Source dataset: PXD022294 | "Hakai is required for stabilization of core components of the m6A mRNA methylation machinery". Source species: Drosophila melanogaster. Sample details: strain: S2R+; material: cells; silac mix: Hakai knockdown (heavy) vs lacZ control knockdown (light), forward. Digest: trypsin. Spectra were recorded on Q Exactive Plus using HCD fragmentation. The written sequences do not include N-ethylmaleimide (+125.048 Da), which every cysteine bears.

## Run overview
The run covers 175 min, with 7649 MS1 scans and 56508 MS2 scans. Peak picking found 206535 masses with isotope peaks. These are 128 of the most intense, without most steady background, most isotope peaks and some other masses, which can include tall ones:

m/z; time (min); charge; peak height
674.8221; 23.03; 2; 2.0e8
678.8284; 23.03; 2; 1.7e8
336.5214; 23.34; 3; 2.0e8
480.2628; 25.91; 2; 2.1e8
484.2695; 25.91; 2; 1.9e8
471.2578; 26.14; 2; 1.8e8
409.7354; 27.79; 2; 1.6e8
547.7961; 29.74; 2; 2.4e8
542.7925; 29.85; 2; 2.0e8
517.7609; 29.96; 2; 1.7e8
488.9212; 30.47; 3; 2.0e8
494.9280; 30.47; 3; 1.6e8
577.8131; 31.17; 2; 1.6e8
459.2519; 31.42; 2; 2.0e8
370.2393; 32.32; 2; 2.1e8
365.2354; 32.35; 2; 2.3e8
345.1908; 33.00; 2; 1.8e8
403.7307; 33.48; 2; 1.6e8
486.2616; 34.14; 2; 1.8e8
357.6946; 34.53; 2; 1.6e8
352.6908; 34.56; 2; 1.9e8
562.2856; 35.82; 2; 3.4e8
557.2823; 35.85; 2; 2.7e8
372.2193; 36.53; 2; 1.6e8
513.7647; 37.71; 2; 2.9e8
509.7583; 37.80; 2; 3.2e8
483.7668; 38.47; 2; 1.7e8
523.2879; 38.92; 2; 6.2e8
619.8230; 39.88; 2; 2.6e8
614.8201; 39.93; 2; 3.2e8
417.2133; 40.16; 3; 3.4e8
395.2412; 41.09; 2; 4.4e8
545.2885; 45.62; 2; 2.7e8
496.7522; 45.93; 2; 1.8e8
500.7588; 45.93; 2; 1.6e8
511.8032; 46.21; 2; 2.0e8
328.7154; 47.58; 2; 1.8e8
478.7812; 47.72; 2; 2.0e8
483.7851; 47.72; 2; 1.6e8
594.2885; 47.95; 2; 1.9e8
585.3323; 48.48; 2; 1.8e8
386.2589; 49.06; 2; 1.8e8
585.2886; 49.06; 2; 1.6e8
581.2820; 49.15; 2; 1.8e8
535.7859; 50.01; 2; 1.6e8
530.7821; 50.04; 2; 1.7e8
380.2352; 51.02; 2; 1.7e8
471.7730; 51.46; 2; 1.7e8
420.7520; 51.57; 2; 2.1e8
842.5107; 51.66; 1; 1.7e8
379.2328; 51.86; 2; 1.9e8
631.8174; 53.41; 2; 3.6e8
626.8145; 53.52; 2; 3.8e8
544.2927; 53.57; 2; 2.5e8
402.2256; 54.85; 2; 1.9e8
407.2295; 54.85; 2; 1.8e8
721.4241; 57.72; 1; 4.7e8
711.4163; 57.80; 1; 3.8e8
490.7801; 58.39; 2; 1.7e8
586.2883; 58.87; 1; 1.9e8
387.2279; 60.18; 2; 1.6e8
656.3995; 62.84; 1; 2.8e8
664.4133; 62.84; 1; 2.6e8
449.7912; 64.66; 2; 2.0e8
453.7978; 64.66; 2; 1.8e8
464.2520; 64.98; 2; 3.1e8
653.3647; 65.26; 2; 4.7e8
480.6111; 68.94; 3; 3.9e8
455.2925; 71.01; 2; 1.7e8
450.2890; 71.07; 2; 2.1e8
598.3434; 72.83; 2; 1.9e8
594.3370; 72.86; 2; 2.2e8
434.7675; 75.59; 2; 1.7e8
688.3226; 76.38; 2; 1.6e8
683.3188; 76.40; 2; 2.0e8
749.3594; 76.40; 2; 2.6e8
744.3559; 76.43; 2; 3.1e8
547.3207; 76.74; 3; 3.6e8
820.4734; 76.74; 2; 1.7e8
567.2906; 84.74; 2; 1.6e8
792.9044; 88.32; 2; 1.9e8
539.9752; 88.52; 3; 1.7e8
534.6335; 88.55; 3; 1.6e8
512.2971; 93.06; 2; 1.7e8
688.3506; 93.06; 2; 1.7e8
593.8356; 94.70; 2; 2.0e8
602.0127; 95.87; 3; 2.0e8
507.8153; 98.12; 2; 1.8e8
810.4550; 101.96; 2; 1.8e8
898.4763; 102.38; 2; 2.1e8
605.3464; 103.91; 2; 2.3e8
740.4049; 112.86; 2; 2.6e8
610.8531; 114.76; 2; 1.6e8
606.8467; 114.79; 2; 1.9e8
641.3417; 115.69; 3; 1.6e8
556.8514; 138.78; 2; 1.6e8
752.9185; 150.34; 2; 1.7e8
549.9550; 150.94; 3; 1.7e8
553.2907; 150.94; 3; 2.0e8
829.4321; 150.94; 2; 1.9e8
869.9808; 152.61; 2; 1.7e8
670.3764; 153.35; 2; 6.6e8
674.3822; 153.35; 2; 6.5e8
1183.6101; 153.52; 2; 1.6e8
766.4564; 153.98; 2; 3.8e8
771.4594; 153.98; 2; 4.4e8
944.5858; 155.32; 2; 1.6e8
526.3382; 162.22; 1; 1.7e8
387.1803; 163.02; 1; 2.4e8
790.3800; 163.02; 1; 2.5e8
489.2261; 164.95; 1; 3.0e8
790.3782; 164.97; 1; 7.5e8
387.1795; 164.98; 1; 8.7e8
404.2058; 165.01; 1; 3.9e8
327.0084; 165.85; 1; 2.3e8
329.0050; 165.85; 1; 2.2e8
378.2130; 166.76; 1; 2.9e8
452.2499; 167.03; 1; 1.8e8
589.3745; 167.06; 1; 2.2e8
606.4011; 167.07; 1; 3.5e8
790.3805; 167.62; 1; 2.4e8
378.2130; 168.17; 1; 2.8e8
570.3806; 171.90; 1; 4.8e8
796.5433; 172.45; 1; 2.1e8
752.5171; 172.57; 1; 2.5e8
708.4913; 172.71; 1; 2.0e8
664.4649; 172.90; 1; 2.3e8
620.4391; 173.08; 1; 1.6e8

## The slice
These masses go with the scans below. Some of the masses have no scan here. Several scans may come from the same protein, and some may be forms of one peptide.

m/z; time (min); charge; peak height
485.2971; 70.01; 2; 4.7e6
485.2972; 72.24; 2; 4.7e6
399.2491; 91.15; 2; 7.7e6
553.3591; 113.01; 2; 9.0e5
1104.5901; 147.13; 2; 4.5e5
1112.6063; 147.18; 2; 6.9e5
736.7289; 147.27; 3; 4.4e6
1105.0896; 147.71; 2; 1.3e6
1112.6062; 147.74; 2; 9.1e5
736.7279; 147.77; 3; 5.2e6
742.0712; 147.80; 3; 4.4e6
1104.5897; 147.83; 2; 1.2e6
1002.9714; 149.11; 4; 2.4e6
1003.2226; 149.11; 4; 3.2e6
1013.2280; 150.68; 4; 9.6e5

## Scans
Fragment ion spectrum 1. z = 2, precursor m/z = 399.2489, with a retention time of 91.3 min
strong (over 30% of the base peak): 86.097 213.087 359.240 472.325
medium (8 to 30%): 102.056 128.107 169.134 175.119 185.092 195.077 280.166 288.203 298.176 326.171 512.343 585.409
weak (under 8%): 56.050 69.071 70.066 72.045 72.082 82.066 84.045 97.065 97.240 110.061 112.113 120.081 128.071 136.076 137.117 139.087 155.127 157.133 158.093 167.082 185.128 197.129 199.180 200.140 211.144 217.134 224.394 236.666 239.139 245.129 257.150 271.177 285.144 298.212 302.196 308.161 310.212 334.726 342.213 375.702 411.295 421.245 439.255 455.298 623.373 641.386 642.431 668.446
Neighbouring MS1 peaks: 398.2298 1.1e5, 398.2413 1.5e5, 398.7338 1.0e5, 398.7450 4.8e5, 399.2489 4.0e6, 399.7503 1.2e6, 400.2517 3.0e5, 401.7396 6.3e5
Assigned peaks: 175.119 is y1 +R; 288.203 is y2 +L; 359.240 is y3 +A; 472.325 is y4 +L; 236.666 is y4 2+; 585.409 is y5 +I; 642.431 is y6 +G; 213.087 is b2 +[+26.0157]-EG; 326.171 is b3 +I; 439.255 is b4 +L; 623.373 is b6 +AL; 158.093 is y1-NH3; 271.177 is y2-NH3; 342.213 is y3-NH3; 455.298 is y4-NH3; 195.077 is b2-H2O; 308.161 is b3-H2O; 421.245 is b4-H2O; 128.071 is a1; 185.092 is a2; 298.176 is a3; 157.133 is int. LA-CO; 185.128 is int. LA; 298.212 is int. ILA; 411.295 is int. ILAL; 84.045 is immonium E-H2O; 86.097 is immonium L/I; 102.056 is immonium E
Assignment: [+26.0157]-EGILALR
Confidence in the match: 0.65
From: Chaperonin containing TCP1 subunit 6 (CCT6, Q9VXQ5), if the peptide is right

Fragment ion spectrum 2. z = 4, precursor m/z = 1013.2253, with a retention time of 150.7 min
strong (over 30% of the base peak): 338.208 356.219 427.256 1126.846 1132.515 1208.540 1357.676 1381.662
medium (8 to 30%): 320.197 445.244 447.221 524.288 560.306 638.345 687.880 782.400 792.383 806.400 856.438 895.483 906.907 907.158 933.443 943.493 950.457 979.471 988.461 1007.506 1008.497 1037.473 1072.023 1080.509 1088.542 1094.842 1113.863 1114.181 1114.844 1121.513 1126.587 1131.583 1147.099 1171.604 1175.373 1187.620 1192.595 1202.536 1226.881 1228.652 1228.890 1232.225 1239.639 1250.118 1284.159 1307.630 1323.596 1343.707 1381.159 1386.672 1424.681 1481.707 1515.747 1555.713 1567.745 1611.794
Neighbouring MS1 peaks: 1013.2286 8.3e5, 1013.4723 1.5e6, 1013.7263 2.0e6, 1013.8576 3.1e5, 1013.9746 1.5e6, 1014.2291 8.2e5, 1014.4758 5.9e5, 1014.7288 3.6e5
Assigned peaks: 447.221 is y4; 560.306 is y5 +L; 1088.542 is y9; 1187.620 is y10 +V; 1343.707 is y12 +GV; 1007.506 is y18 2+; 1072.023 is y19 2+ +E; 1192.595 is y21 2+ +LQ; 1250.118 is y22 2+ +D; 1307.630 is y23 2+ +D; 1381.159 is y24 2+ +F; 1424.681 is y25 2+ +S; 1481.707 is y26 2+ +N; 1132.515 is y31 3+; 1232.225 is y33 3+ +AC; 356.219 is b3 +[+42.0106]-LSL; 427.256 is b4 +A; 1202.536 is b11; 1208.540 is b21 2+; 338.208 is b3-H2O; 1381.662 is y24 2+ iso1
Assignment: [+42.0106]-LSLACGGTAM[+15.9949]NSFDDLQEEHLGYAGVVYEHVLGENK
Confidence in the match: 0.40
From: Chaperonin containing TCP1 subunit 6 (CCT6, Q9VXQ5), if the peptide is right

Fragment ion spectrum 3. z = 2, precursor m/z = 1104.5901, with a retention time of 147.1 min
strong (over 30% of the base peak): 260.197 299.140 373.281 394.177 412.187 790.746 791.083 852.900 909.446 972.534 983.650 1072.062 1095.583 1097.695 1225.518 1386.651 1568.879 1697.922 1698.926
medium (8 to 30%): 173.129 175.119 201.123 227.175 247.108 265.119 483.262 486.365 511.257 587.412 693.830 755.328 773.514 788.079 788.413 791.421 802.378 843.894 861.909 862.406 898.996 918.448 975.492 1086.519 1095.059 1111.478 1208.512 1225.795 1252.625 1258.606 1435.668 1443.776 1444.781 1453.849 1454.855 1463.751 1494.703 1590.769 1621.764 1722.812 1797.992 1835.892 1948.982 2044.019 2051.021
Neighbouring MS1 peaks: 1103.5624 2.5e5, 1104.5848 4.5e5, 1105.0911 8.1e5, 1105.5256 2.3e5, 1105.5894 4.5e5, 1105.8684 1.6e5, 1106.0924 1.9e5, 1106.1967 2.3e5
Assigned peaks: 260.197 is y2 +IK; 373.281 is y3 +L; 486.365 is y4 +I; 587.412 is y5 +T; 773.514 is y7 +SV; 983.650 is y9 +PL; 1097.695 is y10 +N; 1225.795 is y11 +K; 1453.849 is y12 +C; 1568.879 is y13 +D; 1697.922 is y14 +E; 898.996 is y15 2+ +V; 972.534 is y16 2+ +F; 265.119 is b2 +YT; 412.187 is b3 +F; 511.257 is b4 +V; 755.328 is b6 +ED; 1111.478 is b8 +CK; 1225.518 is b9 +N; 1435.668 is b11 +PL; 1621.764 is b13 +SV; 1722.812 is b14 +T; 861.909 is b14 2+; 1835.892 is b15 +I; 918.448 is b15 2+; 1948.982 is b16 +L; 247.108 is b2-H2O; 394.177 is b3-H2O; 802.378 is b13-H2O 2+; 852.900 is b14-H2O 2+; 909.446 is b15-H2O 2+; 483.262 is a4; 1095.583 is parent-H2O 2+; 173.129 is int. LS-CO; 201.123 is int. LS; 227.175 is int. IL; 862.406 is b14 2+ iso1; 1454.855 is y12 iso1; 1698.926 is y14 iso1
Assignment: YTFVEDCKNPLSVTILIK
Confidence in the match: 0.99
From: Chaperonin containing TCP1 subunit 6 (CCT6, Q9VXQ5)

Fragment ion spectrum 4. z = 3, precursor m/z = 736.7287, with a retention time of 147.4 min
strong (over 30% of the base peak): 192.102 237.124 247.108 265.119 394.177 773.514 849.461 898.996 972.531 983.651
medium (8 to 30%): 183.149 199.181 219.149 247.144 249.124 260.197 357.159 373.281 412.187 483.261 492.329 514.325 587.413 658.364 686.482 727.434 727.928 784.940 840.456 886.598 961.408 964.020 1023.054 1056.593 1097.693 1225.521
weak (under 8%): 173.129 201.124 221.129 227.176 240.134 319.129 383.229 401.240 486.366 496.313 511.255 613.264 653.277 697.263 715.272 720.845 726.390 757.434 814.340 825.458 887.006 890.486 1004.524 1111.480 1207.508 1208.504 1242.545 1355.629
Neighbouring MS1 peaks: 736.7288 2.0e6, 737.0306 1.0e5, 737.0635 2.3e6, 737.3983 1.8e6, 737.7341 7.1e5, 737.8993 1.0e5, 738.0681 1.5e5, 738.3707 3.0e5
The same neutral mass as scan 3, in a different charge state and at about the same time. The peaks in common include that scan's y3, y4, y5, y7, y9, y10, y15 2+ and y16 2+.
Assigned peaks: 260.197 is y2 +IK; 373.281 is y3 +L; 486.366 is y4 +I; 587.413 is y5 +T; 686.482 is y6 +V; 773.514 is y7 +S; 886.598 is y8 +L; 983.651 is y9 +P; 492.329 is y9 2+; 1097.693 is y10 +N; 784.940 is y13 2+ +DCK; 849.461 is y14 2+ +E; 898.996 is y15 2+ +V; 972.531 is y16 2+ +F; 1023.054 is y17 2+ +T; 265.119 is b2 +YT; 412.187 is b3 +F; 511.255 is b4 +V; 1111.480 is b8; 1225.521 is b9 +N; 613.264 is b9 2+; 840.456 is y14-H2O 2+; 890.486 is y15-NH3 2+; 964.020 is y16-NH3 2+; 247.108 is b2-H2O; 394.177 is b3-H2O; 1207.508 is b9-H2O; 1208.504 is b9-NH3; 653.277 is b10-NH3 2+; 237.124 is a2; 483.261 is a4; 173.129 is int. LS-CO; 199.181 is int. IL-CO; 201.124 is int. LS; 219.149 is int. FV-CO; 221.129 is int. TF-CO; 227.176 is int. IL; 247.144 is int. FV; 249.124 is int. TF; 357.159 is int. CK; 401.240 is int. LSVT
Assignment: YTFVEDCKNPLSVTILIK
Confidence in the match: 0.99
From: Chaperonin containing TCP1 subunit 6 (CCT6, Q9VXQ5)

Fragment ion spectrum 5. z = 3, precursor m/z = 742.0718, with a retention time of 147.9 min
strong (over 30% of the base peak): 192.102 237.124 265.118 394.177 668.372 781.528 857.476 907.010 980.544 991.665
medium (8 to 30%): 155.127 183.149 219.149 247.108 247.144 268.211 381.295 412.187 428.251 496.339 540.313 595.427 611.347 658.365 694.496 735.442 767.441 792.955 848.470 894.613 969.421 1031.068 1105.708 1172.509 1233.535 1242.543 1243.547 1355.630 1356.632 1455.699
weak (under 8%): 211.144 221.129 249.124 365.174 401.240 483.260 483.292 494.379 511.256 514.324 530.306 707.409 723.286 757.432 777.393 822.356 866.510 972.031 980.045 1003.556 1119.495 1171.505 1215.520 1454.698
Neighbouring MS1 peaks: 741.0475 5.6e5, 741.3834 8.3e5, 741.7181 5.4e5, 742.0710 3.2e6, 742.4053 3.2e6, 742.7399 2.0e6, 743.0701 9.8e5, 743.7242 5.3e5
Against scan 3, this peptide measures about 16.03 Da heavier. The peaks in common include that scan's b2, b3 and b4. Shifted by that mass, divided by the ion's charge: scan 3's y15 2+ to 907.010, y16 2+ to 980.544.
Assigned peaks: 155.127 is y1 +K[+8.0142]; 268.211 is y2 +I; 381.295 is y3 +L; 494.379 is y4 +I; 595.427 is y5 +T; 694.496 is y6 +V; 781.528 is y7 +S; 894.613 is y8 +L; 991.665 is y9 +P; 496.339 is y9 2+; 1105.708 is y10 +N; 735.442 is y12 2+ +CK[+8.0142]; 792.955 is y13 2+ +D; 857.476 is y14 2+ +E; 907.010 is y15 2+ +V; 980.544 is y16 2+ +F; 1031.068 is y17 2+ +T; 265.118 is b2 +YT; 412.187 is b3 +F; 511.256 is b4 +V; 1119.495 is b8; 1233.535 is b9 +N; 848.470 is y14-H2O 2+; 972.031 is y16-NH3 2+; 247.108 is b2-H2O; 394.177 is b3-H2O; 1215.520 is b9-H2O; 237.124 is a2; 483.260 is a4; 183.149 is int. PL-CO; 211.144 is int. PL; 219.149 is int. FV-CO; 221.129 is int. TF-CO; 247.144 is int. FV; 249.124 is int. TF; 365.174 is int. CK[+8.0142]; 401.240 is int. LSVT
Assignment: YTFVEDCK[+8.0142]NPLSVTILIK[+8.0142]
Confidence in the match: 0.99
From: Chaperonin containing TCP1 subunit 6 (CCT6, Q9VXQ5)

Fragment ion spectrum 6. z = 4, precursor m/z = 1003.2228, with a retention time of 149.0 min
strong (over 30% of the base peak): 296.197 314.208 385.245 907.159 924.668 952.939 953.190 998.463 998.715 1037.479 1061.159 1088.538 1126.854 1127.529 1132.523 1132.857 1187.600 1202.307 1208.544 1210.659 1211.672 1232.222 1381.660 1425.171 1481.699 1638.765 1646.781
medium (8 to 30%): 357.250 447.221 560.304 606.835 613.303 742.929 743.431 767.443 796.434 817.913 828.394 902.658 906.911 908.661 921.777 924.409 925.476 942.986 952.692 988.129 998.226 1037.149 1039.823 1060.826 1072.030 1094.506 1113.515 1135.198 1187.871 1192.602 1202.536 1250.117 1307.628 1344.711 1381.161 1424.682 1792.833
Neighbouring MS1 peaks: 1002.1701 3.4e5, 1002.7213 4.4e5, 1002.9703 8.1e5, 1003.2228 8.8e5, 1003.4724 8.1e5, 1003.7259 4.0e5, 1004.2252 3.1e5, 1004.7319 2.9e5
Assigned peaks: 447.221 is y4; 560.304 is y5 +L; 796.434 is y7 +HV; 925.476 is y8 +E; 1088.538 is y9 +Y; 1187.600 is y10 +V; 817.913 is y15 2+; 942.986 is y17 2+ +HL; 1072.030 is y19 2+ +EE; 1192.602 is y21 2+ +LQ; 1250.117 is y22 2+ +D; 1307.628 is y23 2+ +D; 1381.161 is y24 2+ +F; 1424.682 is y25 2+ +S; 1481.699 is y26 2+ +N; 988.129 is y26 3+; 1037.149 is y27 3+ +M[+15.9949]; 1060.826 is y28 3+ +A; 1094.506 is y29 3+ +T; 1113.515 is y30 3+ +G; 1132.523 is y31 3+ +G; 1208.544 is y32 3+ +C; 1232.222 is y33 3+ +A; 952.692 is y34 4+ +L; 314.208 is b3 +LSL; 385.245 is b4 +A; 613.303 is b5 +C; 828.394 is b8 +GGT; 296.197 is b3-H2O; 357.250 is a4; 998.463 is parent-NH3 4+; 952.939 is y34 4+ iso1; 953.190 is y34 4+ iso2; 998.715 is parent-NH3 4+ iso1; 1037.479 is y27 3+ iso1; 1061.159 is y28 3+ iso1; 1132.857 is y31 3+ iso1; 1381.660 is y24 2+ iso1
Assignment: LSLACGGTAM[+15.9949]NSFDDLQEEHLGYAGVVYEHVLGENK at M+2
Confidence in the match: 0.98
From: Chaperonin containing TCP1 subunit 6 (CCT6, Q9VXQ5)

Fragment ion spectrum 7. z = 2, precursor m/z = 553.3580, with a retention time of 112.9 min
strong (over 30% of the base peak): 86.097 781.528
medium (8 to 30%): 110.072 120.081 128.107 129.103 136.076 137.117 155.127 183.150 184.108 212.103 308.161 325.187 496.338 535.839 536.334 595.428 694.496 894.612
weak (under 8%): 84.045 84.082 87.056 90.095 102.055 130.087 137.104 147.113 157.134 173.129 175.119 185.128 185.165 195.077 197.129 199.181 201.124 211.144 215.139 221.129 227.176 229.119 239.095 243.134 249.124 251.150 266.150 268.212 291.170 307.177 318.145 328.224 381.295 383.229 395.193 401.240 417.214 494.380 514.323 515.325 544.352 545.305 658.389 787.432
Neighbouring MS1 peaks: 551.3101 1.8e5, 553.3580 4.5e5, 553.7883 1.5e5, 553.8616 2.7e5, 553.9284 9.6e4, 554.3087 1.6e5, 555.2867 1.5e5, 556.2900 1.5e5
Compared with scan 5, this peptide measures about 1118.49 Da lighter. Recurring here: that scan's y2, y3, y4, y5, y6, y7, y8 and y9 2+.
Assigned peaks: 155.127 is y1 +K[+8.0142]; 268.212 is y2 +I; 381.295 is y3 +L; 494.380 is y4 +I; 595.428 is y5 +T; 694.496 is y6 +V; 781.528 is y7 +S; 894.612 is y8 +L; 496.338 is y9 2+ +P; 212.103 is b2 +NP; 325.187 is b3 +L; 137.117 is y1-H2O; 195.077 is b2-NH3; 307.177 is b3-H2O; 308.161 is b3-NH3; 395.193 is b4-NH3; 87.056 is a1; 184.108 is a2; 544.352 is parent-H2O 2+; 173.129 is int. LS-CO; 183.150 is int. PL-CO; 197.129 is int. TI-H2O; 199.181 is int. IL-CO; 201.124 is int. LS; 211.144 is int. PL; 215.139 is int. TI; 227.176 is int. IL; 328.224 is int. TIL; 401.240 is int. LSVT; 86.097 is immonium L/I
Assignment: NPLSVTILIK[+8.0142]
Confidence in the match: 0.99
From: Chaperonin containing TCP1 subunit 6 (CCT6, Q9VXQ5)

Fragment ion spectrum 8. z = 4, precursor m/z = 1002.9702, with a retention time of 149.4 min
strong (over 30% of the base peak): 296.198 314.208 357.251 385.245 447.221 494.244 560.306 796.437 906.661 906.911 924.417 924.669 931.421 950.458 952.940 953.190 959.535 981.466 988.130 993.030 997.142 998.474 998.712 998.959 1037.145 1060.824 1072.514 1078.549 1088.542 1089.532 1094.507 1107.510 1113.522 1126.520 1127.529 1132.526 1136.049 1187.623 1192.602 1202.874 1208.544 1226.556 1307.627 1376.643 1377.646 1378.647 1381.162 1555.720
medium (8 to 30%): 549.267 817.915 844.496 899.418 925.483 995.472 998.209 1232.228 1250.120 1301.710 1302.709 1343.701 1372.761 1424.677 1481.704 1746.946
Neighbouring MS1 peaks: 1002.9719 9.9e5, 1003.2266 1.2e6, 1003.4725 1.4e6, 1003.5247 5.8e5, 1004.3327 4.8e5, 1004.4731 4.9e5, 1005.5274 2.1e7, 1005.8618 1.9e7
Assigned peaks: 447.221 is y4; 560.306 is y5 +L; 796.437 is y7 +HV; 925.483 is y8 +E; 1088.542 is y9 +Y; 1187.623 is y10 +V; 1343.701 is y12 +GV; 817.915 is y15 2+ +GYA; 1136.049 is y20 2+; 1192.602 is y21 2+ +L; 1250.120 is y22 2+ +D; 1307.627 is y23 2+ +D; 1381.162 is y24 2+ +F; 1424.677 is y25 2+ +S; 1481.704 is y26 2+ +N; 988.130 is y26 3+; 1037.145 is y27 3+ +M[+15.9949]; 1060.824 is y28 3+ +A; 1094.507 is y29 3+ +T; 1113.522 is y30 3+ +G; 1132.526 is y31 3+ +G; 1208.544 is y32 3+ +C; 1232.228 is y33 3+ +A; 924.417 is y33 4+; 314.208 is b3 +LSL; 385.245 is b4 +A; 296.198 is b3-H2O; 357.251 is a4; 998.209 is parent-H2O 4+; 998.474 is parent-NH3 4+; 924.669 is y33 4+ iso1
Assignment: LSLACGGTAM[+15.9949]NSFDDLQEEHLGYAGVVYEHVLGENK at M+1
Confidence in the match: 0.98
From: Chaperonin containing TCP1 subunit 6 (CCT6, Q9VXQ5)

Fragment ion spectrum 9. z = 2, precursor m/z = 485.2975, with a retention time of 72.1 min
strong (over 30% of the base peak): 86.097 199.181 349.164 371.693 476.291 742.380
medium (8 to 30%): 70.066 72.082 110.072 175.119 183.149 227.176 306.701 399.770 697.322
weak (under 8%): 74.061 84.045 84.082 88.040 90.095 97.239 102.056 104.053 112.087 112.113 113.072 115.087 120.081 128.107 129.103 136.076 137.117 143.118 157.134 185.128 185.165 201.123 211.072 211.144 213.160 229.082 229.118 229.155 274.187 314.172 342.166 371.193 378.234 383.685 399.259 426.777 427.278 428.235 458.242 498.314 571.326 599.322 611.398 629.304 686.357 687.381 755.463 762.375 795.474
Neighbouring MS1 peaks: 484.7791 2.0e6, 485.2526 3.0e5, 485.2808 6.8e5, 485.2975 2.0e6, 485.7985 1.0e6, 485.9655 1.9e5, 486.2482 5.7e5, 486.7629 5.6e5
Assigned peaks: 175.119 is y1 +R; 399.770 is y7 2+; 229.082 is b2 +[+42.0106]-EG; 342.166 is b3 +I; 795.474 is b7; 427.278 is y3-NH3; 498.314 is y4-NH3; 611.398 is y5-NH3; 211.072 is b2-H2O; 314.172 is a3; 476.291 is parent-H2O 2+; 84.045 is immonium E-H2O; 86.097 is immonium L/I; 102.056 is immonium E; 112.087 is immonium R-NH3
Assignment: [+42.0106]-EGILALRR
Confidence in the match: 0.30
From: Chaperonin containing TCP1 subunit 6 (CCT6, Q9VXQ5), if the peptide is right

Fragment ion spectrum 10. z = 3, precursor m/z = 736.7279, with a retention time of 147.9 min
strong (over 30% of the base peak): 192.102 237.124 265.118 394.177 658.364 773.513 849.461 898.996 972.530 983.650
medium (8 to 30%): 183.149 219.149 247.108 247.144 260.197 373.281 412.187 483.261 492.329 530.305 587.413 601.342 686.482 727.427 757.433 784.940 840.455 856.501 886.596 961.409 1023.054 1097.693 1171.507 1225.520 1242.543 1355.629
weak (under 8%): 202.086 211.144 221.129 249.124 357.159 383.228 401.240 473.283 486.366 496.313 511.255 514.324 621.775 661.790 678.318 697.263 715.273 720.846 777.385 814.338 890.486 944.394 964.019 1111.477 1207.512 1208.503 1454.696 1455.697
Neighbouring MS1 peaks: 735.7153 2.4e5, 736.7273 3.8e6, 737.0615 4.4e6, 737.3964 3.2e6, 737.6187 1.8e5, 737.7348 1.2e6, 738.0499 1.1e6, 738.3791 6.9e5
The same precursor as scan 4 and at about the same time. Shared peaks include scan 4's y9, y9 2+, y10, y13 2+, y14 2+, y15 2+, y16 2+ and y17 2+.
Assigned peaks: 260.197 is y2 +IK; 373.281 is y3 +L; 486.366 is y4 +I; 587.413 is y5 +T; 686.482 is y6 +V; 773.513 is y7 +S; 886.596 is y8 +L; 983.650 is y9 +P; 492.329 is y9 2+; 1097.693 is y10 +N; 727.427 is y12 2+ +CK; 784.940 is y13 2+ +D; 849.461 is y14 2+ +E; 898.996 is y15 2+ +V; 972.530 is y16 2+ +F; 1023.054 is y17 2+ +T; 265.118 is b2 +YT; 412.187 is b3 +F; 511.255 is b4 +V; 1111.477 is b8; 1225.520 is b9 +N; 661.790 is b10 2+ +P; 840.455 is y14-H2O 2+; 890.486 is y15-NH3 2+; 964.019 is y16-NH3 2+; 247.108 is b2-H2O; 394.177 is b3-H2O; 1207.512 is b9-H2O; 1208.503 is b9-NH3; 237.124 is a2; 483.261 is a4; 183.149 is int. PL-CO; 211.144 is int. PL; 219.149 is int. FV-CO; 221.129 is int. TF-CO; 247.144 is int. FV; 249.124 is int. TF; 357.159 is int. CK; 401.240 is int. LSVT
Assignment: YTFVEDCKNPLSVTILIK
Confidence in the match: 0.99
From: Chaperonin containing TCP1 subunit 6 (CCT6, Q9VXQ5)

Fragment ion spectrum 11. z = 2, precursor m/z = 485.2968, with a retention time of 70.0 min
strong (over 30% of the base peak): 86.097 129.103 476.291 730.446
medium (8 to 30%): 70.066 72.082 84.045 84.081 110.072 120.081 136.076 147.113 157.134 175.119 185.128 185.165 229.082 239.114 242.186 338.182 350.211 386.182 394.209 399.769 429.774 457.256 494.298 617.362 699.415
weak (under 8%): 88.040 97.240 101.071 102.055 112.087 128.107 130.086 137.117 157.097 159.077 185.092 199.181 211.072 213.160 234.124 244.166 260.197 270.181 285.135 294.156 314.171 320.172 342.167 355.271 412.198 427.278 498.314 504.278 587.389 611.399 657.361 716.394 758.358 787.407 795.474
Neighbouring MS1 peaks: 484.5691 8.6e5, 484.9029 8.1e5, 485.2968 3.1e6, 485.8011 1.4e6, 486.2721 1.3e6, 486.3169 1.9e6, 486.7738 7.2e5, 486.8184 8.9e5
Assigned peaks: 175.119 is y1 +R; 399.769 is y7 2+; 229.082 is b2 +[+42.0106]-EG; 342.167 is b3 +I; 795.474 is b7; 427.278 is y3-NH3; 498.314 is y4-NH3; 611.399 is y5-NH3; 211.072 is b2-H2O; 314.171 is a3; 476.291 is parent-H2O 2+; 84.045 is immonium E-H2O; 86.097 is immonium L/I; 102.055 is immonium E; 112.087 is immonium R-NH3
Assignment: [+42.0106]-EGILALRR
Confidence in the match: 0.45
From: Chaperonin containing TCP1 subunit 6 (CCT6, Q9VXQ5), if the peptide is right

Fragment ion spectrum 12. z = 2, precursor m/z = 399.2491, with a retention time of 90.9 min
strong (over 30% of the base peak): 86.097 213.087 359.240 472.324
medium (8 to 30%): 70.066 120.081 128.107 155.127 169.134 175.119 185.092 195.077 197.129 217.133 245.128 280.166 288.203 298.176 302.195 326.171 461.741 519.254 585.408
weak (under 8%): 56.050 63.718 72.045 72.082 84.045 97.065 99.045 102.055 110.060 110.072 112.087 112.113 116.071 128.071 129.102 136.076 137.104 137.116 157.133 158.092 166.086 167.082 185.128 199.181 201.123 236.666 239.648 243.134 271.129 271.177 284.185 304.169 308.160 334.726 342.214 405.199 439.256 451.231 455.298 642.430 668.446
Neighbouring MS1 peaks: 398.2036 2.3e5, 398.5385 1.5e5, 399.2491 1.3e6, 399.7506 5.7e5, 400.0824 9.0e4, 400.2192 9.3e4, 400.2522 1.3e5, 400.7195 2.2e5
Assigned peaks: 175.119 is y1 +R; 288.203 is y2 +L; 359.240 is y3 +A; 472.324 is y4 +L; 236.666 is y4 2+; 585.408 is y5 +I; 642.430 is y6 +G; 213.087 is b2 +[+26.0157]-EG; 326.171 is b3 +I; 439.256 is b4 +L; 158.092 is y1-NH3; 271.177 is y2-NH3; 342.214 is y3-NH3; 455.298 is y4-NH3; 195.077 is b2-H2O; 308.160 is b3-H2O; 128.071 is a1; 185.092 is a2; 298.176 is a3; 157.133 is int. LA-CO; 185.128 is int. LA; 84.045 is immonium E-H2O; 86.097 is immonium L/I; 102.055 is immonium E; 112.087 is immonium R-NH3
Assignment: [+26.0157]-EGILALR
Confidence in the match: 0.80
From: Chaperonin containing TCP1 subunit 6 (CCT6, Q9VXQ5), if the peptide is right

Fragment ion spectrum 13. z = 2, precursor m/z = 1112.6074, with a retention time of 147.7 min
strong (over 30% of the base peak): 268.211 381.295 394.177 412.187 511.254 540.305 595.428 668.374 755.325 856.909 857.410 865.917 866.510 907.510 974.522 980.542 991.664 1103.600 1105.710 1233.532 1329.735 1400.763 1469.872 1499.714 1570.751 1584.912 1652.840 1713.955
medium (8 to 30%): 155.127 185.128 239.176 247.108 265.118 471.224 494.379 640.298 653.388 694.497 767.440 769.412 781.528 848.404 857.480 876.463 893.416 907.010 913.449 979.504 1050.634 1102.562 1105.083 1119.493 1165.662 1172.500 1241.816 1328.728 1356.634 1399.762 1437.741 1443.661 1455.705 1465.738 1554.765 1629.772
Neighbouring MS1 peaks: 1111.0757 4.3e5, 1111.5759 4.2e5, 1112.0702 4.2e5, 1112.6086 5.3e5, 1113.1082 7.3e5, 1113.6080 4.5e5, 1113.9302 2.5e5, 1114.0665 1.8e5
The same neutral mass as scan 5, in a different charge state and at about the same time. The peaks in common include that scan's y5, y6, y7, y9, y10, y14 2+, y15 2+ and y16 2+.
Assigned peaks: 155.127 is y1 +K[+8.0142]; 268.211 is y2 +I; 381.295 is y3 +L; 494.379 is y4 +I; 595.428 is y5 +T; 694.497 is y6 +V; 781.528 is y7 +S; 991.664 is y9 +PL; 1105.710 is y10 +N; 1241.816 is y11 +K[+8.0142]; 1469.872 is y12 +C; 1584.912 is y13 +D; 1713.955 is y14 +E; 857.480 is y14 2+; 907.010 is y15 2+ +V; 980.542 is y16 2+ +F; 265.118 is b2 +YT; 412.187 is b3 +F; 511.254 is b4 +V; 640.298 is b5 +E; 755.325 is b6 +D; 1119.493 is b8 +CK[+8.0142]; 1233.532 is b9 +N; 1443.661 is b11 +PL; 1629.772 is b13 +SV; 865.917 is b14 2+ +T; 247.108 is b2-H2O; 394.177 is b3-H2O; 856.909 is b14-H2O 2+; 913.449 is b15-H2O 2+; 1103.600 is parent-H2O 2+; 857.410 is b14-H2O 2+ iso1; 907.510 is y15 2+ iso1
Assignment: YTFVEDCK[+8.0142]NPLSVTILIK[+8.0142]
Confidence in the match: 0.99
From: Chaperonin containing TCP1 subunit 6 (CCT6, Q9VXQ5)

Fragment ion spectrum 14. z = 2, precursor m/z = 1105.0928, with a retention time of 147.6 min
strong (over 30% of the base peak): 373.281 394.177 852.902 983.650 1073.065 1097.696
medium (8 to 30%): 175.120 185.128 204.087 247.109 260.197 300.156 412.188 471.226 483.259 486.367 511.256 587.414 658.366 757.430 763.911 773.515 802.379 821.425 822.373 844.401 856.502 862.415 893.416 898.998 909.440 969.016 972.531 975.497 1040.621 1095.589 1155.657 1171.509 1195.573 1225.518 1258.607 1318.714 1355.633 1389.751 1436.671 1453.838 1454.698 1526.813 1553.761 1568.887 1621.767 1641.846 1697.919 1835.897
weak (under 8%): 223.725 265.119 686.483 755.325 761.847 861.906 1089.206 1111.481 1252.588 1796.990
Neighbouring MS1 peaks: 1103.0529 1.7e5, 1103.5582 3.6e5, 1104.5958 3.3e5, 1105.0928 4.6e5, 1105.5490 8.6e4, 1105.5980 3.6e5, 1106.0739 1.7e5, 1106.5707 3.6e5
Assigned peaks: 260.197 is y2 +IK; 373.281 is y3 +L; 486.367 is y4 +I; 587.414 is y5 +T; 686.483 is y6 +V; 773.515 is y7 +S; 983.650 is y9 +PL; 1097.696 is y10 +N; 1453.838 is y12 +CK; 1568.887 is y13 +D; 1697.919 is y14 +E; 1796.990 is y15 +V; 898.998 is y15 2+; 972.531 is y16 2+ +F; 265.119 is b2 +YT; 412.188 is b3 +F; 511.256 is b4 +V; 755.325 is b6 +ED; 1111.481 is b8 +CK; 1225.518 is b9 +N; 761.847 is b12 2+ +PLS; 1621.767 is b13 +V; 861.906 is b14 2+ +T; 1835.897 is b15 +I; 247.109 is b2-H2O; 394.177 is b3-H2O; 802.379 is b13-H2O 2+; 852.902 is b14-H2O 2+; 909.440 is b15-H2O 2+; 483.259 is a4; 1095.589 is parent-H2O 2+; 862.415 is b14 2+ iso1
Assignment: YTFVEDCKNPLSVTILIK at M+1
Confidence in the match: 0.99
From: Chaperonin containing TCP1 subunit 6 (CCT6, Q9VXQ5)

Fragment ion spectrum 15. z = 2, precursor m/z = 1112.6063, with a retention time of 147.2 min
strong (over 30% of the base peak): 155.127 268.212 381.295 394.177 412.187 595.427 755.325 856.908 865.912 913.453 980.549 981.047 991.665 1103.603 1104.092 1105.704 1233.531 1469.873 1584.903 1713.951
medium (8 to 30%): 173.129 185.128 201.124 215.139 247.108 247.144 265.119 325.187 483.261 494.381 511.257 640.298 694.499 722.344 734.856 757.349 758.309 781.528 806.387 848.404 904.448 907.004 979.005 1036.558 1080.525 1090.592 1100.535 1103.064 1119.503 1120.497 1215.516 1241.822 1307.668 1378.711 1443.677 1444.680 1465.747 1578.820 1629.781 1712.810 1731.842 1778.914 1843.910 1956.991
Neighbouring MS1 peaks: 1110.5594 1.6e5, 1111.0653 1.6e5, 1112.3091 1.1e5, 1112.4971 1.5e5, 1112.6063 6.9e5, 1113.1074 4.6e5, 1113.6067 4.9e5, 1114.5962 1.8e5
The same precursor as scan 13 and at about the same time. Recurring here: that scan's y9, y10, y11, y12, y13, y14, y15 2+ and y16 2+.
Assigned peaks: 155.127 is y1 +K[+8.0142]; 268.212 is y2 +I; 381.295 is y3 +L; 494.381 is y4 +I; 595.427 is y5 +T; 694.499 is y6 +V; 781.528 is y7 +S; 991.665 is y9 +PL; 1105.704 is y10 +N; 1241.822 is y11 +K[+8.0142]; 1469.873 is y12 +C; 1584.903 is y13 +D; 1713.951 is y14 +E; 907.004 is y15 2+ +V; 980.549 is y16 2+ +F; 265.119 is b2 +YT; 412.187 is b3 +F; 511.257 is b4 +V; 640.298 is b5 +E; 755.325 is b6 +D; 1119.503 is b8 +CK[+8.0142]; 1233.531 is b9 +N; 1443.677 is b11 +PL; 722.344 is b11 2+; 1629.781 is b13 +SV; 865.912 is b14 2+ +T; 1843.910 is b15 +I; 1956.991 is b16 +L; 979.005 is b16 2+; 247.108 is b2-H2O; 394.177 is b3-H2O; 1215.516 is b9-H2O; 757.349 is b12-NH3 2+; 806.387 is b13-H2O 2+; 1712.810 is b14-H2O; 856.908 is b14-H2O 2+; 913.453 is b15-H2O 2+; 483.261 is a4; 1103.603 is parent-H2O 2+; 1104.092 is parent-NH3 2+; 173.129 is int. LS-CO; 201.124 is int. LS; 215.139 is int. TI; 247.144 is int. FV; 325.187 is int. NPL; 981.047 is y16 2+ iso1; 1120.497 is b8 iso1
Assignment: YTFVEDCK[+8.0142]NPLSVTILIK[+8.0142]
Confidence in the match: 0.99
From: Chaperonin containing TCP1 subunit 6 (CCT6, Q9VXQ5)

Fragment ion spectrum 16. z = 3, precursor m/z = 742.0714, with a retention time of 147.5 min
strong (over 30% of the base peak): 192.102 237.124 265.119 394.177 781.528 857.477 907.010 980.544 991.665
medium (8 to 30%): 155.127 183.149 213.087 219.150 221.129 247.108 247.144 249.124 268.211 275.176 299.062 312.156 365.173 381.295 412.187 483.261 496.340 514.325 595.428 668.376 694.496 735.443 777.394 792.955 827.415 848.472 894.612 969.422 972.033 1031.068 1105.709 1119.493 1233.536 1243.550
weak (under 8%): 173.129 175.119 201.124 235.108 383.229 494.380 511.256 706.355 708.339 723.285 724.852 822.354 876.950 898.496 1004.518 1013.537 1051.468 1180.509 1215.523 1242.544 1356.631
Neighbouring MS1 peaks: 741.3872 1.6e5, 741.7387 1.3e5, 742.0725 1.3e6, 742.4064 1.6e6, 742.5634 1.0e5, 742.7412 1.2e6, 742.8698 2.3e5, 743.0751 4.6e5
The same precursor as scan 5 and at about the same time. Shared peaks include that scan's y9 2+, y10, y12 2+, y13 2+, y14 2+, y15 2+, y16 2+ and y17 2+.
Assigned peaks: 155.127 is y1 +K[+8.0142]; 268.211 is y2 +I; 381.295 is y3 +L; 494.380 is y4 +I; 595.428 is y5 +T; 694.496 is y6 +V; 781.528 is y7 +S; 894.612 is y8 +L; 991.665 is y9 +P; 496.340 is y9 2+; 1105.709 is y10 +N; 735.443 is y12 2+ +CK[+8.0142]; 792.955 is y13 2+ +D; 857.477 is y14 2+ +E; 907.010 is y15 2+ +V; 980.544 is y16 2+ +F; 1031.068 is y17 2+ +T; 265.119 is b2 +YT; 412.187 is b3 +F; 511.256 is b4 +V; 1119.493 is b8; 1233.536 is b9 +N; 848.472 is y14-H2O 2+; 898.496 is y15-NH3 2+; 972.033 is y16-NH3 2+; 247.108 is b2-H2O; 394.177 is b3-H2O; 1215.523 is b9-H2O; 237.124 is a2; 483.261 is a4; 173.129 is int. LS-CO; 201.124 is int. LS; 219.150 is int. FV-CO; 221.129 is int. TF-CO; 247.144 is int. FV; 249.124 is int. TF; 365.173 is int. CK[+8.0142]
Assignment: YTFVEDCK[+8.0142]NPLSVTILIK[+8.0142]
Confidence in the match: 0.99
From: Chaperonin containing TCP1 subunit 6 (CCT6, Q9VXQ5)

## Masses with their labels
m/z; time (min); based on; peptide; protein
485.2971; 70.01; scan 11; [+42.0106]-EGILALRR (only a guess); CCT6, if the peptide is right
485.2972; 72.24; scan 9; [+42.0106]-EGILALRR (only a guess); CCT6, if the peptide is right
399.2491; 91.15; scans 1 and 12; [+26.0157]-EGILALR (uncertain); CCT6, if the peptide is right
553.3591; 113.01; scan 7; NPLSVTILIK[+8.0142]; CCT6
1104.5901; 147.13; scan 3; YTFVEDCKNPLSVTILIK; CCT6
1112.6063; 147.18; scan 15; YTFVEDCK[+8.0142]NPLSVTILIK[+8.0142]; CCT6
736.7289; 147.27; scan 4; YTFVEDCKNPLSVTILIK; CCT6
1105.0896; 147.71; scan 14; YTFVEDCKNPLSVTILIK at M+1; CCT6
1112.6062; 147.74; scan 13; YTFVEDCK[+8.0142]NPLSVTILIK[+8.0142]; CCT6
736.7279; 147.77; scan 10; YTFVEDCKNPLSVTILIK; CCT6
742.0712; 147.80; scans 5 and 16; YTFVEDCK[+8.0142]NPLSVTILIK[+8.0142]; CCT6
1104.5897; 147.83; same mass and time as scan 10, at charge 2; YTFVEDCKNPLSVTILIK; CCT6
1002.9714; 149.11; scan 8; LSLACGGTAM[+15.9949]NSFDDLQEEHLGYAGVVYEHVLGENK at M+1; CCT6
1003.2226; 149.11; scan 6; LSLACGGTAM[+15.9949]NSFDDLQEEHLGYAGVVYEHVLGENK at M+2; CCT6
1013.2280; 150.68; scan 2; [+42.0106]-LSLACGGTAM[+15.9949]NSFDDLQEEHLGYAGVVYEHVLGENK (only a guess); CCT6, if the peptide is right

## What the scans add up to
- Scans 3, 4, 5, 6, 7, 8, 10, 13, 14, 15 and 16: 3 peptides of Chaperonin containing TCP1 subunit 6 (CCT6, Q9VXQ5). These scans cover residues 326-379 of its 533 residues. Scans 1, 2, 9, 11 and 12 may belong here too.